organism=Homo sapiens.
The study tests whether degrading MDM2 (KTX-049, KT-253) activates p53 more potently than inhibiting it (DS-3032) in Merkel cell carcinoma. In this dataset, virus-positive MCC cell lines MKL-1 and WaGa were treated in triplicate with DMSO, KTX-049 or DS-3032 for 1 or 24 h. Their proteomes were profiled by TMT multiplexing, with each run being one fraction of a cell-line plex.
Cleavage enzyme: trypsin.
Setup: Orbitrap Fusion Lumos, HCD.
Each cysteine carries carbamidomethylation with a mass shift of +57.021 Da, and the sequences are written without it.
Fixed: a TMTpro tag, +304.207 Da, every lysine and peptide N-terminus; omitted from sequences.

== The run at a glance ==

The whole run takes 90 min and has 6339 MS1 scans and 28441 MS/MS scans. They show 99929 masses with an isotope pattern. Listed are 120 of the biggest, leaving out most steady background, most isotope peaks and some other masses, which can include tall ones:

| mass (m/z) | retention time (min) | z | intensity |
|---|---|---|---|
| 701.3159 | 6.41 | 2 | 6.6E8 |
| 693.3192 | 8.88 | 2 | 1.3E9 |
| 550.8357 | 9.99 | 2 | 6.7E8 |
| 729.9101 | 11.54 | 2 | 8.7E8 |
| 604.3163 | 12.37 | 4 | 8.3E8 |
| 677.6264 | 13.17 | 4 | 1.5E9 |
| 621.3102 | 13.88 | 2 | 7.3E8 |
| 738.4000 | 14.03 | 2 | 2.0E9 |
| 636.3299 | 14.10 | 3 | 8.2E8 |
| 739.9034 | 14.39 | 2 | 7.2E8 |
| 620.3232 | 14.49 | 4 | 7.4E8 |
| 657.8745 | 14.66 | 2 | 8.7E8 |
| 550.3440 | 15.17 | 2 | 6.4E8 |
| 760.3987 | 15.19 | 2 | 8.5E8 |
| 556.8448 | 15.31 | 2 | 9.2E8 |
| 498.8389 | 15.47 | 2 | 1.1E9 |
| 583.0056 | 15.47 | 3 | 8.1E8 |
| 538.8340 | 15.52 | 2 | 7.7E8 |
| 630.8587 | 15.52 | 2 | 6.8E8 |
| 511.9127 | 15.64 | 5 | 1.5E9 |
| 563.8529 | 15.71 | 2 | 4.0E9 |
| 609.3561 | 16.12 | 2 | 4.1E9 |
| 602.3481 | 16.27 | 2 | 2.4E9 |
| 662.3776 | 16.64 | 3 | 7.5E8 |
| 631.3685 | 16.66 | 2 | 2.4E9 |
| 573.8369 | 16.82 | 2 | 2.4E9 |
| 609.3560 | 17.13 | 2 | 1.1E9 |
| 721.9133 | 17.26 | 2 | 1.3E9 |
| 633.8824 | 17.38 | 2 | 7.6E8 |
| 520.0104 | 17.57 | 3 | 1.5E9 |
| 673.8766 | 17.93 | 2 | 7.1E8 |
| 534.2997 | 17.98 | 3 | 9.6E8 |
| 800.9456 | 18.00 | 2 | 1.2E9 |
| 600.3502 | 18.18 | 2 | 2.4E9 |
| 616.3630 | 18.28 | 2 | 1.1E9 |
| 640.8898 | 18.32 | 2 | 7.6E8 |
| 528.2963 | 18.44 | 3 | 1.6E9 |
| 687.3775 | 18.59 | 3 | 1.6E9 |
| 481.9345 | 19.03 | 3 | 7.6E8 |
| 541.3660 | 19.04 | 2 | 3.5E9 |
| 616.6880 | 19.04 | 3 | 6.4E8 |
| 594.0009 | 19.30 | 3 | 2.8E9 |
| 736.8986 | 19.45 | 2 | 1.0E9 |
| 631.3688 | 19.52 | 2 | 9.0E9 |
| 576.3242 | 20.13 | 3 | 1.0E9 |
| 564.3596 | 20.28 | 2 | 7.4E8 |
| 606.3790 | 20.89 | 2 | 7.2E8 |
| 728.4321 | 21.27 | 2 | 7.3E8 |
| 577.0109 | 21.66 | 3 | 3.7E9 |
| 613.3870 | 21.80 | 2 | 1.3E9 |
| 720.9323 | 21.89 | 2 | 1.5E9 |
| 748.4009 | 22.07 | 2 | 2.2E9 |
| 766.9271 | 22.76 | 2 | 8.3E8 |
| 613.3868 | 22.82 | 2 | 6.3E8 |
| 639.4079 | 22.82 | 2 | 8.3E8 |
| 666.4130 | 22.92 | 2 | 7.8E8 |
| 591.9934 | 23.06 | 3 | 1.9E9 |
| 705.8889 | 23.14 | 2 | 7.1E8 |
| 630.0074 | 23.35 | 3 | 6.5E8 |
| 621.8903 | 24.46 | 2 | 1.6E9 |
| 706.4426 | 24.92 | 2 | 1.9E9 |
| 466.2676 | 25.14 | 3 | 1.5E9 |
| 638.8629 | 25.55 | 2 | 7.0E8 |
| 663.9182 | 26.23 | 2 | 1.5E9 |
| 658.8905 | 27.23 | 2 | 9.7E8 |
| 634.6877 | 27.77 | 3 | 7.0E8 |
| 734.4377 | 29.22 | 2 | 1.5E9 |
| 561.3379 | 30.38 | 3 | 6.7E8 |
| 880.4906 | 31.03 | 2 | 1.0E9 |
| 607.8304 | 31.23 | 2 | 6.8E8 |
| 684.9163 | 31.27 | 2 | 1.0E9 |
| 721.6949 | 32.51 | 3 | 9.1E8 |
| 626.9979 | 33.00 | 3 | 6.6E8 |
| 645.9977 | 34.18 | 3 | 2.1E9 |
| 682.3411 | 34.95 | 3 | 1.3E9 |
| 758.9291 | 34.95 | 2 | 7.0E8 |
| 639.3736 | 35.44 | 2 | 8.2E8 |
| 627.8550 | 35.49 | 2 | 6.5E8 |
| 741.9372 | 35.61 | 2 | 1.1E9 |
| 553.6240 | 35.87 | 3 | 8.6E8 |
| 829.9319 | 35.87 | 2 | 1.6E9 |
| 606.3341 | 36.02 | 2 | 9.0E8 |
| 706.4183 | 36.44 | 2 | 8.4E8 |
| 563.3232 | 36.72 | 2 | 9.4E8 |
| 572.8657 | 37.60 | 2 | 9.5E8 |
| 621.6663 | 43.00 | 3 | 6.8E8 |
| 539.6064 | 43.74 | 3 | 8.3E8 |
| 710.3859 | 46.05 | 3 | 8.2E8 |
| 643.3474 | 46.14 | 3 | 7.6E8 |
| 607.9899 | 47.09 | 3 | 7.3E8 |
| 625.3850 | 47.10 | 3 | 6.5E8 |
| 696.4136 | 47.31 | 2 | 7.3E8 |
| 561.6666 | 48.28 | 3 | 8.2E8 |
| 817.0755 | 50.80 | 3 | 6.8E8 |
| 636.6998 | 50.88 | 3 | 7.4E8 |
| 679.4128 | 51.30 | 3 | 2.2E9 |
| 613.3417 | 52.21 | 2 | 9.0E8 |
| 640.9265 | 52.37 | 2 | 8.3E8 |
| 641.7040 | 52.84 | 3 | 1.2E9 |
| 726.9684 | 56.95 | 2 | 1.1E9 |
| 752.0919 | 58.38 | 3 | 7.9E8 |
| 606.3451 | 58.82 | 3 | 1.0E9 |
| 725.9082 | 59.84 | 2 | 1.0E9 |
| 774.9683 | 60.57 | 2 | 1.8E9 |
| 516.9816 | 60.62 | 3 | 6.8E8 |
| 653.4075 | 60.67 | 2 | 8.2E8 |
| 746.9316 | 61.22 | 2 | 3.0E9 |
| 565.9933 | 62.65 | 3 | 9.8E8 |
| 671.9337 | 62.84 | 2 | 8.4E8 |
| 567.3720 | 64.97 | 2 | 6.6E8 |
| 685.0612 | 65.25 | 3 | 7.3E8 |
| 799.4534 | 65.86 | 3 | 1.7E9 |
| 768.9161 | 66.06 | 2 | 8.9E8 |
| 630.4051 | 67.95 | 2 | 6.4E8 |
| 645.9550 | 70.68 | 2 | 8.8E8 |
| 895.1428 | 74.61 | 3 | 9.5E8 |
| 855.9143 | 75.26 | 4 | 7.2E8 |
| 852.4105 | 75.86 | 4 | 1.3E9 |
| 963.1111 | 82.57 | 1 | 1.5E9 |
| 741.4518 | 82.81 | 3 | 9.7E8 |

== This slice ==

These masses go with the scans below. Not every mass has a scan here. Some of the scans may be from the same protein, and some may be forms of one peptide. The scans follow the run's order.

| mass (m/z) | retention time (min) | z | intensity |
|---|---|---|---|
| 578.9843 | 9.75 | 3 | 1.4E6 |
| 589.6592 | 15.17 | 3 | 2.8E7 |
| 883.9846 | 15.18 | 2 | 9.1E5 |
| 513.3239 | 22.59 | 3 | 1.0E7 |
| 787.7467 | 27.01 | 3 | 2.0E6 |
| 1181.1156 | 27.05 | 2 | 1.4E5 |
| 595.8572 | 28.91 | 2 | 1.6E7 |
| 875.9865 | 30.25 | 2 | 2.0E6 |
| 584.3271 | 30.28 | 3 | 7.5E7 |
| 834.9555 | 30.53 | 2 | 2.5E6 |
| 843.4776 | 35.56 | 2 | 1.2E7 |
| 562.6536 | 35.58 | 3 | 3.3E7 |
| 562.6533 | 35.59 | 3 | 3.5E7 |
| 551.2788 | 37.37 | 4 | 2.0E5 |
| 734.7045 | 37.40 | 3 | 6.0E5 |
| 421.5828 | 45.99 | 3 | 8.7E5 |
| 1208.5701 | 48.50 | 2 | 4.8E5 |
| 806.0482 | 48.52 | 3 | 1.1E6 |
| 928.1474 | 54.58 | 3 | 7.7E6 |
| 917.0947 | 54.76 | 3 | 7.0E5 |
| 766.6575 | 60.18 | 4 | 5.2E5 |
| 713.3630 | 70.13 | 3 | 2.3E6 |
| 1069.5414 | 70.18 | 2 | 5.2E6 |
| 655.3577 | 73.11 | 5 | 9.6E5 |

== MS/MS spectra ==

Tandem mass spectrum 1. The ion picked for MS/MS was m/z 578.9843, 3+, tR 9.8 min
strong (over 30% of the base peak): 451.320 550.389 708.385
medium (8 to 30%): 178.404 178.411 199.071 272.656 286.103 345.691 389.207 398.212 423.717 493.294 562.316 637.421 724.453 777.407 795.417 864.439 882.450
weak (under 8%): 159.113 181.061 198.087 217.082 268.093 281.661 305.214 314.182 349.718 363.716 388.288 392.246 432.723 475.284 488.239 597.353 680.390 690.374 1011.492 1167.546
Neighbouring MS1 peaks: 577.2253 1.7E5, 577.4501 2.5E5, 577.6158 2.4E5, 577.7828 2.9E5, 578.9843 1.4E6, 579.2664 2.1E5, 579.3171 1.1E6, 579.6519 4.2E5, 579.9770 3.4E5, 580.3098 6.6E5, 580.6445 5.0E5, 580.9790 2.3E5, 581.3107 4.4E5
Fragment assignments:
mz,ion
451.320,y1 +K
550.389,y2 +V
637.421,y3 +S
724.453,y4 +S
392.246,b1 +S
493.294,b2 +T
708.385,b4 +SQ
795.417,b5 +S
882.450,b6 +S
1011.492,b7 +E
475.284,b2-H2O
562.316,b3-H2O
690.374,b4-H2O
777.407,b5-H2O
864.439,b6-H2O
1167.546,b9-H2O
680.390,a4
199.071,int SE-H2O
217.082,int SE
305.214,tag ion
Candidate peptides: {"STSQSSESSVK": 0.99}
From: CDKN2A-interacting protein (CDKN2AIP, Q9NXV6)

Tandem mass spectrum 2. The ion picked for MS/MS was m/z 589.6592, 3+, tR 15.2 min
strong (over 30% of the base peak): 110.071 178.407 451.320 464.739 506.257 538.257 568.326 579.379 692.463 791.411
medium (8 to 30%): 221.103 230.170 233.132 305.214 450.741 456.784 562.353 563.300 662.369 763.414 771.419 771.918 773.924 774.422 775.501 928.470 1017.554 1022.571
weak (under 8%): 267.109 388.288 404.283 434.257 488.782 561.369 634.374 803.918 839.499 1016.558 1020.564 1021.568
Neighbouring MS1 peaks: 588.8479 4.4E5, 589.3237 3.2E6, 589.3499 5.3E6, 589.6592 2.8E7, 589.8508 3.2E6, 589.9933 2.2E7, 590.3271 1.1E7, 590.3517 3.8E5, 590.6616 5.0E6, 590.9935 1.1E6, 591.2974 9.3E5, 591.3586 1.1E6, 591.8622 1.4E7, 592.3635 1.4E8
Fragment assignments:
mz,ion
451.320,y1 +K
579.379,y2 +Q
692.463,y3 +I
839.499,y4 +M(ox)
488.782,y5(2+) +H
434.257,b1 +E
563.300,b2 +E
662.369,b3 +V
791.411,b4 +E
928.470,b5 +H
464.739,b5(2+)
538.257,b6(2+) +M(ox)
561.369,y2-H2O
562.353,y2-NH3
775.501,y4-CH4SO
456.784,y5-CH4SO(2+)
634.374,a3
763.414,a4
568.326,prec-CH4SO(3+)
267.109,int EH
110.071,H immonium
305.214,tag ion
Candidate peptides: {"EEVEHM(ox)IQK": 0.99}
From: Zinc finger protein 346 (ZNF346, Q9UL40)

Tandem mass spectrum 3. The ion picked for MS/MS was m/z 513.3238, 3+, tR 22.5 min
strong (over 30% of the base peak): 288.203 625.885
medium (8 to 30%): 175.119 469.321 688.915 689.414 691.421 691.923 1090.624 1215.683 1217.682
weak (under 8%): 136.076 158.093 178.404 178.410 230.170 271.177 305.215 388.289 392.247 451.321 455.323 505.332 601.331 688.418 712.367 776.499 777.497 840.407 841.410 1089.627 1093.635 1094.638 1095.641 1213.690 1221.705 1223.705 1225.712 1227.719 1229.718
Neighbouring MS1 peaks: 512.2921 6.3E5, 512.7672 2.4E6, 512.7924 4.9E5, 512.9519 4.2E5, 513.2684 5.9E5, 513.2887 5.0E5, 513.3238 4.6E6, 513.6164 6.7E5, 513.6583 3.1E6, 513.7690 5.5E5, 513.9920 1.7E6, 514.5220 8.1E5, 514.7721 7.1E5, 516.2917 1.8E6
Fragment assignments:
mz,ion
175.119,y1 +R
288.203,y2 +L
601.331,y5 +PTD
392.247,b1 +S
505.332,b2 +L
469.321,b3(2+) +K
625.885,b6(2+) +PTD
158.093,y1-NH3
271.177,y2-NH3
305.215,tag ion
Candidate peptides: {"SLKPTDLR": 0.99}
From: IQCJ-SCHIP1 readthrough transcript protein (IQCJ-SCHIP1, B3KU38) (or a close relative)

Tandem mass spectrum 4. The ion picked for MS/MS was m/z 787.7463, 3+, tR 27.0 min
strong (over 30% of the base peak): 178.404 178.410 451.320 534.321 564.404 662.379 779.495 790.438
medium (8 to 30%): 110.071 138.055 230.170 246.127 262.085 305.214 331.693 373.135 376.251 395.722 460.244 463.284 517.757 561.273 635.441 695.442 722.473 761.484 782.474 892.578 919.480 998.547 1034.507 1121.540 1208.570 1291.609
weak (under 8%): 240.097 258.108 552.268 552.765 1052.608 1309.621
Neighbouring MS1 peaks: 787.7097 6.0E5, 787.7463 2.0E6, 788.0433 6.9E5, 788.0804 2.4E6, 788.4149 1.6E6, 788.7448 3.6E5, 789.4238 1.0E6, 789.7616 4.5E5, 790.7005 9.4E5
Fragment assignments:
mz,ion
451.320,y1 +K
564.404,y2 +I
635.441,y3 +A
722.473,y4 +S
779.495,y5 +G
892.578,y6 +I
1052.608,y7 +C
376.251,b1 +A
463.284,b2 +S
534.321,b3 +A
662.379,b4 +Q
790.438,b5 +Q
919.480,b6 +E
1034.507,b7 +N(deam)
1121.540,b8 +S
1208.570,b9 +S
1309.621,b10 +T
761.484,y5-H2O
1291.609,b10-H2O
240.097,int QE-H2O
258.108,int QE
262.085,int TC
373.135,int QEN(deam)
305.214,tag ion
Candidate peptides: {"ASAQQEN(deam)SSTCIGSAIK": 0.99}
From: CDKN2A-interacting protein (CDKN2AIP, Q9NXV6)

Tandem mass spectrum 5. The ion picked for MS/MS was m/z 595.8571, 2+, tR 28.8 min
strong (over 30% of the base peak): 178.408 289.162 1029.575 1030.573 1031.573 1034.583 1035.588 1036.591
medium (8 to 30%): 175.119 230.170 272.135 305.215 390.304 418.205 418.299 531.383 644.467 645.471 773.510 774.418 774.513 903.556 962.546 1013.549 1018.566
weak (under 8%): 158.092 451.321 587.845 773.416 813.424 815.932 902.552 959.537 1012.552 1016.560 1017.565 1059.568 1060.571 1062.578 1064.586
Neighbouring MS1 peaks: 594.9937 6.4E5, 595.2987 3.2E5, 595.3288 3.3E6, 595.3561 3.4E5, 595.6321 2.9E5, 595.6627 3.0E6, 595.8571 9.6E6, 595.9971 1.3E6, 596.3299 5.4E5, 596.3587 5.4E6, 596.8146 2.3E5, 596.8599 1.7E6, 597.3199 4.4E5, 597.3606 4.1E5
Fragment assignments:
mz,ion
175.119,y1 +R
289.162,y2 +N
418.205,y3 +E
773.416,y6 +LIE
418.299,b1 +I
531.383,b2 +L
644.467,b3 +I
773.510,b4 +E
902.552,b5 +E
158.092,y1-NH3
272.135,y2-NH3
390.304,a1
305.215,tag ion
Candidate peptides: {"ILIEENR": 0.98}
From: Multifunctional procollagen lysine hydroxylase and glycosyltransferase LH3 (PLOD3, O60568)

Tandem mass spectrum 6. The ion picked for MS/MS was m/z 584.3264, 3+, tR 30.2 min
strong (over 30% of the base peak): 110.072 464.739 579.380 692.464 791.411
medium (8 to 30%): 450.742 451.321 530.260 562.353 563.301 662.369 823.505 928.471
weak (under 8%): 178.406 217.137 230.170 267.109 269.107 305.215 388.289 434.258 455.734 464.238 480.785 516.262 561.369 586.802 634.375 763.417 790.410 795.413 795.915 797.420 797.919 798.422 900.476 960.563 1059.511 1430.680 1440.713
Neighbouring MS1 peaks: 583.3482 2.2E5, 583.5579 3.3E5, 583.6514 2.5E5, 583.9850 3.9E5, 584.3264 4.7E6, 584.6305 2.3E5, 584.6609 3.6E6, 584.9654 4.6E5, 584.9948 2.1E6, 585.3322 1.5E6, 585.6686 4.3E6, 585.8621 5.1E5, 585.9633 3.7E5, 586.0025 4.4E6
Against scan 2, the neutral mass is about 16.00 Da lighter. Shared peaks include that scan's b2, b3, b4, b5, b5(2+), y1, y2 and y3. Shifted by that mass, divided by the ion's charge: that scan's b6(2+) to 530.260, y4 to 823.505, y5(2+) to 480.785.
Fragment assignments:
mz,ion
451.321,y1 +K
579.380,y2 +Q
692.464,y3 +I
823.505,y4 +M
960.563,y5 +H
480.785,y5(2+)
434.258,b1 +E
563.301,b2 +E
662.369,b3 +V
791.411,b4 +E
928.471,b5 +H
464.739,b5(2+)
1059.511,b6 +M
530.260,b6(2+)
586.802,b7(2+) +I
561.369,y2-H2O
562.353,y2-NH3
455.734,b5-H2O(2+)
634.375,a3
763.417,a4
900.476,a5
267.109,int EH
269.107,int HM
110.072,H immonium
305.215,tag ion
Candidate peptides: {"EEVEHMIQK": 0.99}
From: Zinc finger protein 346 (ZNF346, Q9UL40)

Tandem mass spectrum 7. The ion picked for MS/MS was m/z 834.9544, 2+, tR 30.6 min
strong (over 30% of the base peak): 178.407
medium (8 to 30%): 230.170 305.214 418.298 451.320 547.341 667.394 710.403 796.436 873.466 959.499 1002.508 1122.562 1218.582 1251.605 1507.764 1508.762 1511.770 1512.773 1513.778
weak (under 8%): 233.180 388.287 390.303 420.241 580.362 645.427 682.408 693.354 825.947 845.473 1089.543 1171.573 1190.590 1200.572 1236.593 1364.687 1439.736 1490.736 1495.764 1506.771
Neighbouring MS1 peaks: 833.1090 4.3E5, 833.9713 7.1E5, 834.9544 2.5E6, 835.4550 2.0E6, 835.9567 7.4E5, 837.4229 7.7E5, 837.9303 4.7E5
Fragment assignments:
mz,ion
451.320,y1 +K
580.362,y2 +E
667.394,y3 +S
796.436,y4 +E
959.499,y5 +Y
1122.562,y6 +Y
1251.605,y7 +E
418.298,b1 +L
547.341,b2 +E
710.403,b3 +Y
873.466,b4 +Y
1002.508,b5 +E
1089.543,b6 +S
1218.582,b7 +E
1200.572,b7-H2O
390.303,a1
682.408,a3
845.473,a4
1190.590,a7
825.947,prec-H2O(2+)
305.214,tag ion
Candidate peptides: {"LEYYESEK": 0.99}
From: Insulin receptor substrate 2 (IRS2, Q9Y4H2)

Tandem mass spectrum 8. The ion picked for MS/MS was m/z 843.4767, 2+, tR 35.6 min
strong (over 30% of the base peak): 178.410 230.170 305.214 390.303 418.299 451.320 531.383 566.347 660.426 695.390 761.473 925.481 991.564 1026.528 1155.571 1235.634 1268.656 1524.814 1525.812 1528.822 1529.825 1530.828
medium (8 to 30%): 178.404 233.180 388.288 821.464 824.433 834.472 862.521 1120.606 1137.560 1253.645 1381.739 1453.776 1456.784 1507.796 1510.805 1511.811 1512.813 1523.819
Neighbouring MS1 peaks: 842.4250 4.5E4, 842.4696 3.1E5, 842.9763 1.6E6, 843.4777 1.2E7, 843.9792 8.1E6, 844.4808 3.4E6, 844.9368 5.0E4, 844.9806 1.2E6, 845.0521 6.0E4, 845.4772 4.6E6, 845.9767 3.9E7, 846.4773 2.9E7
Fragment assignments:
mz,ion
451.320,y1 +K
566.347,y2 +D
695.390,y3 +E
824.433,y4 +E
925.481,y5 +T
1026.528,y6 +T
1155.571,y7 +E
1268.656,y8 +L
418.299,b1 +L
531.383,b2 +L
660.426,b3 +E
761.473,b4 +T
862.521,b5 +T
991.564,b6 +E
1120.606,b7 +E
1235.634,b8 +D
1137.560,y7-H2O
390.303,a1
834.472,prec-H2O(2+)
305.214,tag ion
Candidate peptides: {"LLETTEEDK": 0.99}
From: tRNA methyltransferase 10 homolog C (TRMT10C, Q7L0Y3)

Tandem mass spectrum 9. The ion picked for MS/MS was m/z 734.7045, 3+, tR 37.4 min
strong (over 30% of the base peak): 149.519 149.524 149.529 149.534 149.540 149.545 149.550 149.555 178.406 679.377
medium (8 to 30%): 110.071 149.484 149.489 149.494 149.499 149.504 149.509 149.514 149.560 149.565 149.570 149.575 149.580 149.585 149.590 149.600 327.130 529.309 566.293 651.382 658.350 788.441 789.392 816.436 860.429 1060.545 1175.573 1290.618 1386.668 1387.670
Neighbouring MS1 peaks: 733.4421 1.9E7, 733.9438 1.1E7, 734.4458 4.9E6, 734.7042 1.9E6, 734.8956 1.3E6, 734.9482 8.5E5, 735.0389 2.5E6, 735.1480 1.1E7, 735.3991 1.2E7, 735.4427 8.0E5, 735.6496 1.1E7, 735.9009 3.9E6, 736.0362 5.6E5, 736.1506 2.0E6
Fragment assignments:
mz,ion
529.309,y5
658.350,y6 +E
789.392,y7 +M
860.429,y8 +A
1060.545,y10 +SL
1175.573,y11 +D
1386.668,y13 +PN
566.293,b2 +CT
679.377,b3 +L
816.436,b4 +H
651.382,a3
788.441,a4
327.130,int PND
110.071,H immonium
1387.670,y13 M+1
Candidate peptides: {"CTLHPNDSLAMEGPLSR": 0.99}
From: Lethal(2) giant larvae protein homolog 1 (LLGL1, Q15334)

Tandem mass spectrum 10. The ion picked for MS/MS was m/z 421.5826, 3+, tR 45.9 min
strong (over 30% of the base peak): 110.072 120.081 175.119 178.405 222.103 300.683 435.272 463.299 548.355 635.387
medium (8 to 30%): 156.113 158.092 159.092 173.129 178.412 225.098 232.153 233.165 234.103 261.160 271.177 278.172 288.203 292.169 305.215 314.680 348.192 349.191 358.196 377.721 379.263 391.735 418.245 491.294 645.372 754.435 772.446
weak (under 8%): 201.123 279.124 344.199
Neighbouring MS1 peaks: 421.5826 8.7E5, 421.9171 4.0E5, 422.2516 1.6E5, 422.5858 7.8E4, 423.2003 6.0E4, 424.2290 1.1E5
Fragment assignments:
mz,ion
175.119,y1 +R
288.203,y2 +L
435.272,y3 +F
548.355,y4 +L
635.387,y5 +S
772.446,y6 +H
491.294,b1 +W
314.680,b2(2+) +H
358.196,b3(2+) +S
158.092,y1-NH3
271.177,y2-NH3
418.245,y3-NH3
754.435,y6-H2O
377.721,y6-H2O(2+)
349.191,b3-H2O(2+)
463.299,a1
173.129,int SL-CO
201.123,int SL
225.098,int HS
233.165,int LF-CO
261.160,int LF
348.192,int SLF
110.072,H immonium
120.081,F immonium
159.092,W immonium
305.215,tag ion
Candidate peptides: {"WHSLFLR": 0.99}
From: 3'-5' RNA helicase YTHDC2 (YTHDC2, Q9H6S0)

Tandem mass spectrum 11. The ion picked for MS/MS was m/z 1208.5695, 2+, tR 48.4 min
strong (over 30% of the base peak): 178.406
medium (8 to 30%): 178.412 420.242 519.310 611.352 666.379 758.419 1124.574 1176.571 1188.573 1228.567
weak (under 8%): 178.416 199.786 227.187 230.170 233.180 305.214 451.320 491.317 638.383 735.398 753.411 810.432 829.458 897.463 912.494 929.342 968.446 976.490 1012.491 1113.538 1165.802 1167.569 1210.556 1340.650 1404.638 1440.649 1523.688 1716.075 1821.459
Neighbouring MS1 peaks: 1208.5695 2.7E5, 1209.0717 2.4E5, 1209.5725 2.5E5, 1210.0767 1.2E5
Fragment assignments:
mz,ion
451.320,y1 +K
611.352,y2 +C
758.419,y3 +F
829.458,y4 +A
976.490,y5 +M(ox)
1188.573,y7 +PD
1404.638,y9 +TD
420.242,b1 +D
519.310,b2 +V
666.379,b3 +F
753.411,b4 +S
810.432,b5 +G
897.463,b6 +S
1012.491,b7 +D
1113.538,b8 +T
1228.567,b9 +D
1440.649,b11 +PD
912.494,y5-CH4SO
1124.574,y7-CH4SO
1340.650,y9-CH4SO
735.398,b4-H2O
1210.556,b9-H2O
1523.688,b12-CH4SO
491.317,a2
638.383,a3
1176.571,prec-CH4SO(2+)
305.214,tag ion
Candidate peptides: {"DVFSGSDTDPDM(ox)AFCK": 0.99}
From: Multifunctional procollagen lysine hydroxylase and glycosyltransferase LH3 (PLOD3, O60568)

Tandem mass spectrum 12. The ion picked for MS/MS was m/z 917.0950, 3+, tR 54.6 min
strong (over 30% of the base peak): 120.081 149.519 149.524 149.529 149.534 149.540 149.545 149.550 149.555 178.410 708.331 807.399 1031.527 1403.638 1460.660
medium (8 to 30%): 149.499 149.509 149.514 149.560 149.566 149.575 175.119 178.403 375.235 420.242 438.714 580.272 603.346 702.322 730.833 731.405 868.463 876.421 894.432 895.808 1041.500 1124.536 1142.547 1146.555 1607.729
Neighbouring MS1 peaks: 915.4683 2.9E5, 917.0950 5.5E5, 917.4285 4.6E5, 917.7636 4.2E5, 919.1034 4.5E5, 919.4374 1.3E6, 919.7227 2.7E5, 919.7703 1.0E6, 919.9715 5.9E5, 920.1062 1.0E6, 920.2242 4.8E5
Fragment assignments:
mz,ion
175.119,y1 +R
375.235,y3 +SL
603.346,y5 +EV
731.405,y6 +Q
868.463,y7 +H
1031.527,y8 +Y
1146.555,y9 +D
1403.638,y11 +PC
702.322,y11(2+)
1460.660,y12 +G
730.833,y12(2+)
1607.729,y13 +F
420.242,b1 +D
580.272,b2 +C
708.331,b3 +Q
807.399,b4 +V
894.432,b5 +S
1041.500,b6 +F
1142.547,b7 +T
876.421,b5-H2O
1124.536,b7-H2O
120.081,F immonium
Candidate peptides: {"DCQVSFTFGPCDYHQEVSLR": 0.99}
From: BTB/POZ domain-containing protein KCTD6 (KCTD6, Q8NC69)

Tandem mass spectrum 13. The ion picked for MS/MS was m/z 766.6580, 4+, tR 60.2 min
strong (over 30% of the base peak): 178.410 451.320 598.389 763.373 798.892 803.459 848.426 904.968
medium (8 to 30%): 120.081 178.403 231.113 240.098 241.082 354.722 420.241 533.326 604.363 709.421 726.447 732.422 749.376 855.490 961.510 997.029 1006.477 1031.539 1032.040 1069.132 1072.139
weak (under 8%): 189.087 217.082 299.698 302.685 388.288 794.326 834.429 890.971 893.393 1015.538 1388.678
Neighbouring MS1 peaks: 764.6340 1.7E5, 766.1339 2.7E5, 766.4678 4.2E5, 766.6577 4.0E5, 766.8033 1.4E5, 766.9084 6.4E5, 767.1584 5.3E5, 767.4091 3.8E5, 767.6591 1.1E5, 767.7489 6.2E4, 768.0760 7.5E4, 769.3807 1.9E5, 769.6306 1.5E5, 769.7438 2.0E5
Fragment assignments:
mz,ion
451.320,y1 +K
598.389,y2 +F
299.698,y2(2+)
726.447,y3 +Q
855.490,y4 +E
420.241,b1 +D
533.326,b2 +L
604.363,b3 +A
732.422,b4 +Q
803.459,b5 +A
1015.538,b7 +PD
1388.678,b11
763.373,b12(2+) +H
798.892,b13(2+) +A
848.426,b14(2+) +V
904.968,b15(2+) +L
961.510,b16(2+) +I
997.029,b17(2+) +A
709.421,y3-NH3
1031.539,b18-H2O(2+)
1032.040,b18-NH3(2+)
189.087,int SE-CO
217.082,int SE
120.081,F immonium
Candidate peptides: {"DLAQAPDMQGGHAVLIASEEQFK": 0.99}
From: Lethal(2) giant larvae protein homolog 1 (LLGL1, Q15334)

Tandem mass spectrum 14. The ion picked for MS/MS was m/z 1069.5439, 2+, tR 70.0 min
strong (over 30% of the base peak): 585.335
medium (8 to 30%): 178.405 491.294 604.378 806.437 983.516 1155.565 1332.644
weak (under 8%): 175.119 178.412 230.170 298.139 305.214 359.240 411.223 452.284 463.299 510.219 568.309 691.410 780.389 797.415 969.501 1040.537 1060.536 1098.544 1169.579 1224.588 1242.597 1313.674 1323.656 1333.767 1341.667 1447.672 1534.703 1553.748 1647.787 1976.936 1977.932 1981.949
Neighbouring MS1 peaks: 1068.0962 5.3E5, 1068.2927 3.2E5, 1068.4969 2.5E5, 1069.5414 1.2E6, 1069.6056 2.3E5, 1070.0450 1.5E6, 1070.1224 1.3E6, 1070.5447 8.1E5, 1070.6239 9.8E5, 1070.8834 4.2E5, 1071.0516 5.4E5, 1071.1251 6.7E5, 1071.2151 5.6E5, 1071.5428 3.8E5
Fragment assignments:
mz,ion
175.119,y1 +R
359.240,y3 +AL
585.335,y5 +PE
797.415,y7 +PD
983.516,y9 +SV
1098.544,y10 +D
1169.579,y11 +A
1332.644,y12 +Y
1447.672,y13 +D
1534.703,y14 +S
1647.787,y15 +I
491.294,b1 +W
604.378,b2 +I
691.410,b3 +S
806.437,b4 +D
969.501,b5 +Y
1040.537,b6 +A
1155.565,b7 +D
1242.597,b8 +S
1341.667,b9 +V
1553.748,b11 +PD
568.309,y5-NH3
780.389,y7-NH3
1224.588,b8-H2O
1323.656,b9-H2O
463.299,a1
1313.674,a9
1060.536,prec-H2O(2+)
298.139,int PEA
411.223,int PEAL
510.219,int PDPEA
305.214,tag ion
Candidate peptides: {"WISDYADSVPDPEALR": 0.99}
From: Ribosomal RNA-processing protein 7 homolog A (RRP7A, Q9Y3A4)

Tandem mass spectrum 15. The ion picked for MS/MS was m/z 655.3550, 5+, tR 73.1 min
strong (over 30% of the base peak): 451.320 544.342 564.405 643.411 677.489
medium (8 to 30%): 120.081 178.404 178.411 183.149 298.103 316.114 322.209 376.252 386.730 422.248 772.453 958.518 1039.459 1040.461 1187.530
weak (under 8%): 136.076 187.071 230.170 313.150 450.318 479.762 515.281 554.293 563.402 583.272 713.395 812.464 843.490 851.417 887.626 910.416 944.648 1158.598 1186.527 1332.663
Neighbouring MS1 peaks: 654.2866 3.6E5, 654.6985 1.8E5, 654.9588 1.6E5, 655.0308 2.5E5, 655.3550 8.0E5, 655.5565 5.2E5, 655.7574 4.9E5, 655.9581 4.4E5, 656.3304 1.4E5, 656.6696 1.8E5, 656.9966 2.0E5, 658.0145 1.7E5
Fragment assignments:
mz,ion
451.320,y1 +K
564.405,y2 +L
677.489,y3 +L
887.626,y5 +PL
944.648,y6 +G
376.252,b1 +A
544.342,b3 +PA
643.411,b4 +V
772.453,b5 +E
843.490,b6 +A
958.518,b7 +D
1158.598,b9 +AE
1332.663,b11 +SS
187.071,int AD
298.103,int EAD-H2O
313.150,int PSQ
316.114,int EAD
554.293,int PSQGLA
583.272,int PAVEAD
Candidate peptides: {"APAVEADAESSPSQGLAAADGEGPLLLK": 0.90}
From: DDB1- and CUL4-associated factor 12-like protein 1 (DCAF12L1, Q5VU92)

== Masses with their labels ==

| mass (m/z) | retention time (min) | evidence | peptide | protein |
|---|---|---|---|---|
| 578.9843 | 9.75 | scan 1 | STSQSSESSVK | CDKN2AIP |
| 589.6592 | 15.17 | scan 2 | EEVEHM(ox)IQK | ZNF346 |
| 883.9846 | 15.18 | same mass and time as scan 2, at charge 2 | EEVEHM(ox)IQK | ZNF346 |
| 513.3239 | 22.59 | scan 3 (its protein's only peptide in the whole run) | SLKPTDLR | IQCJ-SCHIP1 (or a close relative) (rests on one peptide) |
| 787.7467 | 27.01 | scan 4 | ASAQQEN(deam)SSTCIGSAIK | CDKN2AIP |
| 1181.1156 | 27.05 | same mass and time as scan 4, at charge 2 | ASAQQEN(deam)SSTCIGSAIK | CDKN2AIP |
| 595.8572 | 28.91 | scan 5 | ILIEENR | PLOD3 |
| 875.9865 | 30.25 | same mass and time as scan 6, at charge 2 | EEVEHMIQK | ZNF346 |
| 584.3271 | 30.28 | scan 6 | EEVEHMIQK | ZNF346 |
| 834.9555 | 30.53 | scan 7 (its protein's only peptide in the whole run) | LEYYESEK | IRS2 (rests on one peptide) |
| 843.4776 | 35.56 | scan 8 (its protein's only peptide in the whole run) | LLETTEEDK | TRMT10C (rests on one peptide) |
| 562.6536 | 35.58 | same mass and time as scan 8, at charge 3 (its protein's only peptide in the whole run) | LLETTEEDK | TRMT10C (rests on one peptide) |
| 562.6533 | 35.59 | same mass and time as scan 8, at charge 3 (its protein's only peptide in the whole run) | LLETTEEDK | TRMT10C (rests on one peptide) |
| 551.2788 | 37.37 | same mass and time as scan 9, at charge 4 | CTLHPNDSLAMEGPLSR | LLGL1 |
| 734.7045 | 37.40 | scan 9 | CTLHPNDSLAMEGPLSR | LLGL1 |
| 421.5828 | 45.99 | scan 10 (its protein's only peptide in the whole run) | WHSLFLR | YTHDC2 (rests on one peptide) |
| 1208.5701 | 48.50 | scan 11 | DVFSGSDTDPDM(ox)AFCK | PLOD3 |
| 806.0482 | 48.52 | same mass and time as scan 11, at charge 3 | DVFSGSDTDPDM(ox)AFCK | PLOD3 |
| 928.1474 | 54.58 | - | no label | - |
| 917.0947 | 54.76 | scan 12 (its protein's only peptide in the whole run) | DCQVSFTFGPCDYHQEVSLR | KCTD6 (rests on one peptide) |
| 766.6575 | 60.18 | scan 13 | DLAQAPDMQGGHAVLIASEEQFK | LLGL1 |
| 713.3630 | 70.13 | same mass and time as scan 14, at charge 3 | WISDYADSVPDPEALR | RRP7A |
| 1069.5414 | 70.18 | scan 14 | WISDYADSVPDPEALR | RRP7A |
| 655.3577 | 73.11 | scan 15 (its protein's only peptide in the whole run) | APAVEADAESSPSQGLAAADGEGPLLLK | DCAF12L1 (rests on one peptide) |

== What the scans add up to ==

- Scans 1 and 4: 2 peptides of CDKN2A-interacting protein (CDKN2AIP, Q9NXV6). These scans cover residues 168-184 and 413-423 of its 580 residues.
- Scans 5 and 11: 2 peptides of Multifunctional procollagen lysine hydroxylase and glycosyltransferase LH3 (PLOD3, O60568). These scans cover residues 405-411 and 480-495 of its 738 residues.
- Scans 9 and 13: 2 peptides of Lethal(2) giant larvae protein homolog 1 (LLGL1, Q15334). These scans cover residues 636-652 and 812-834 of its 1064 residues.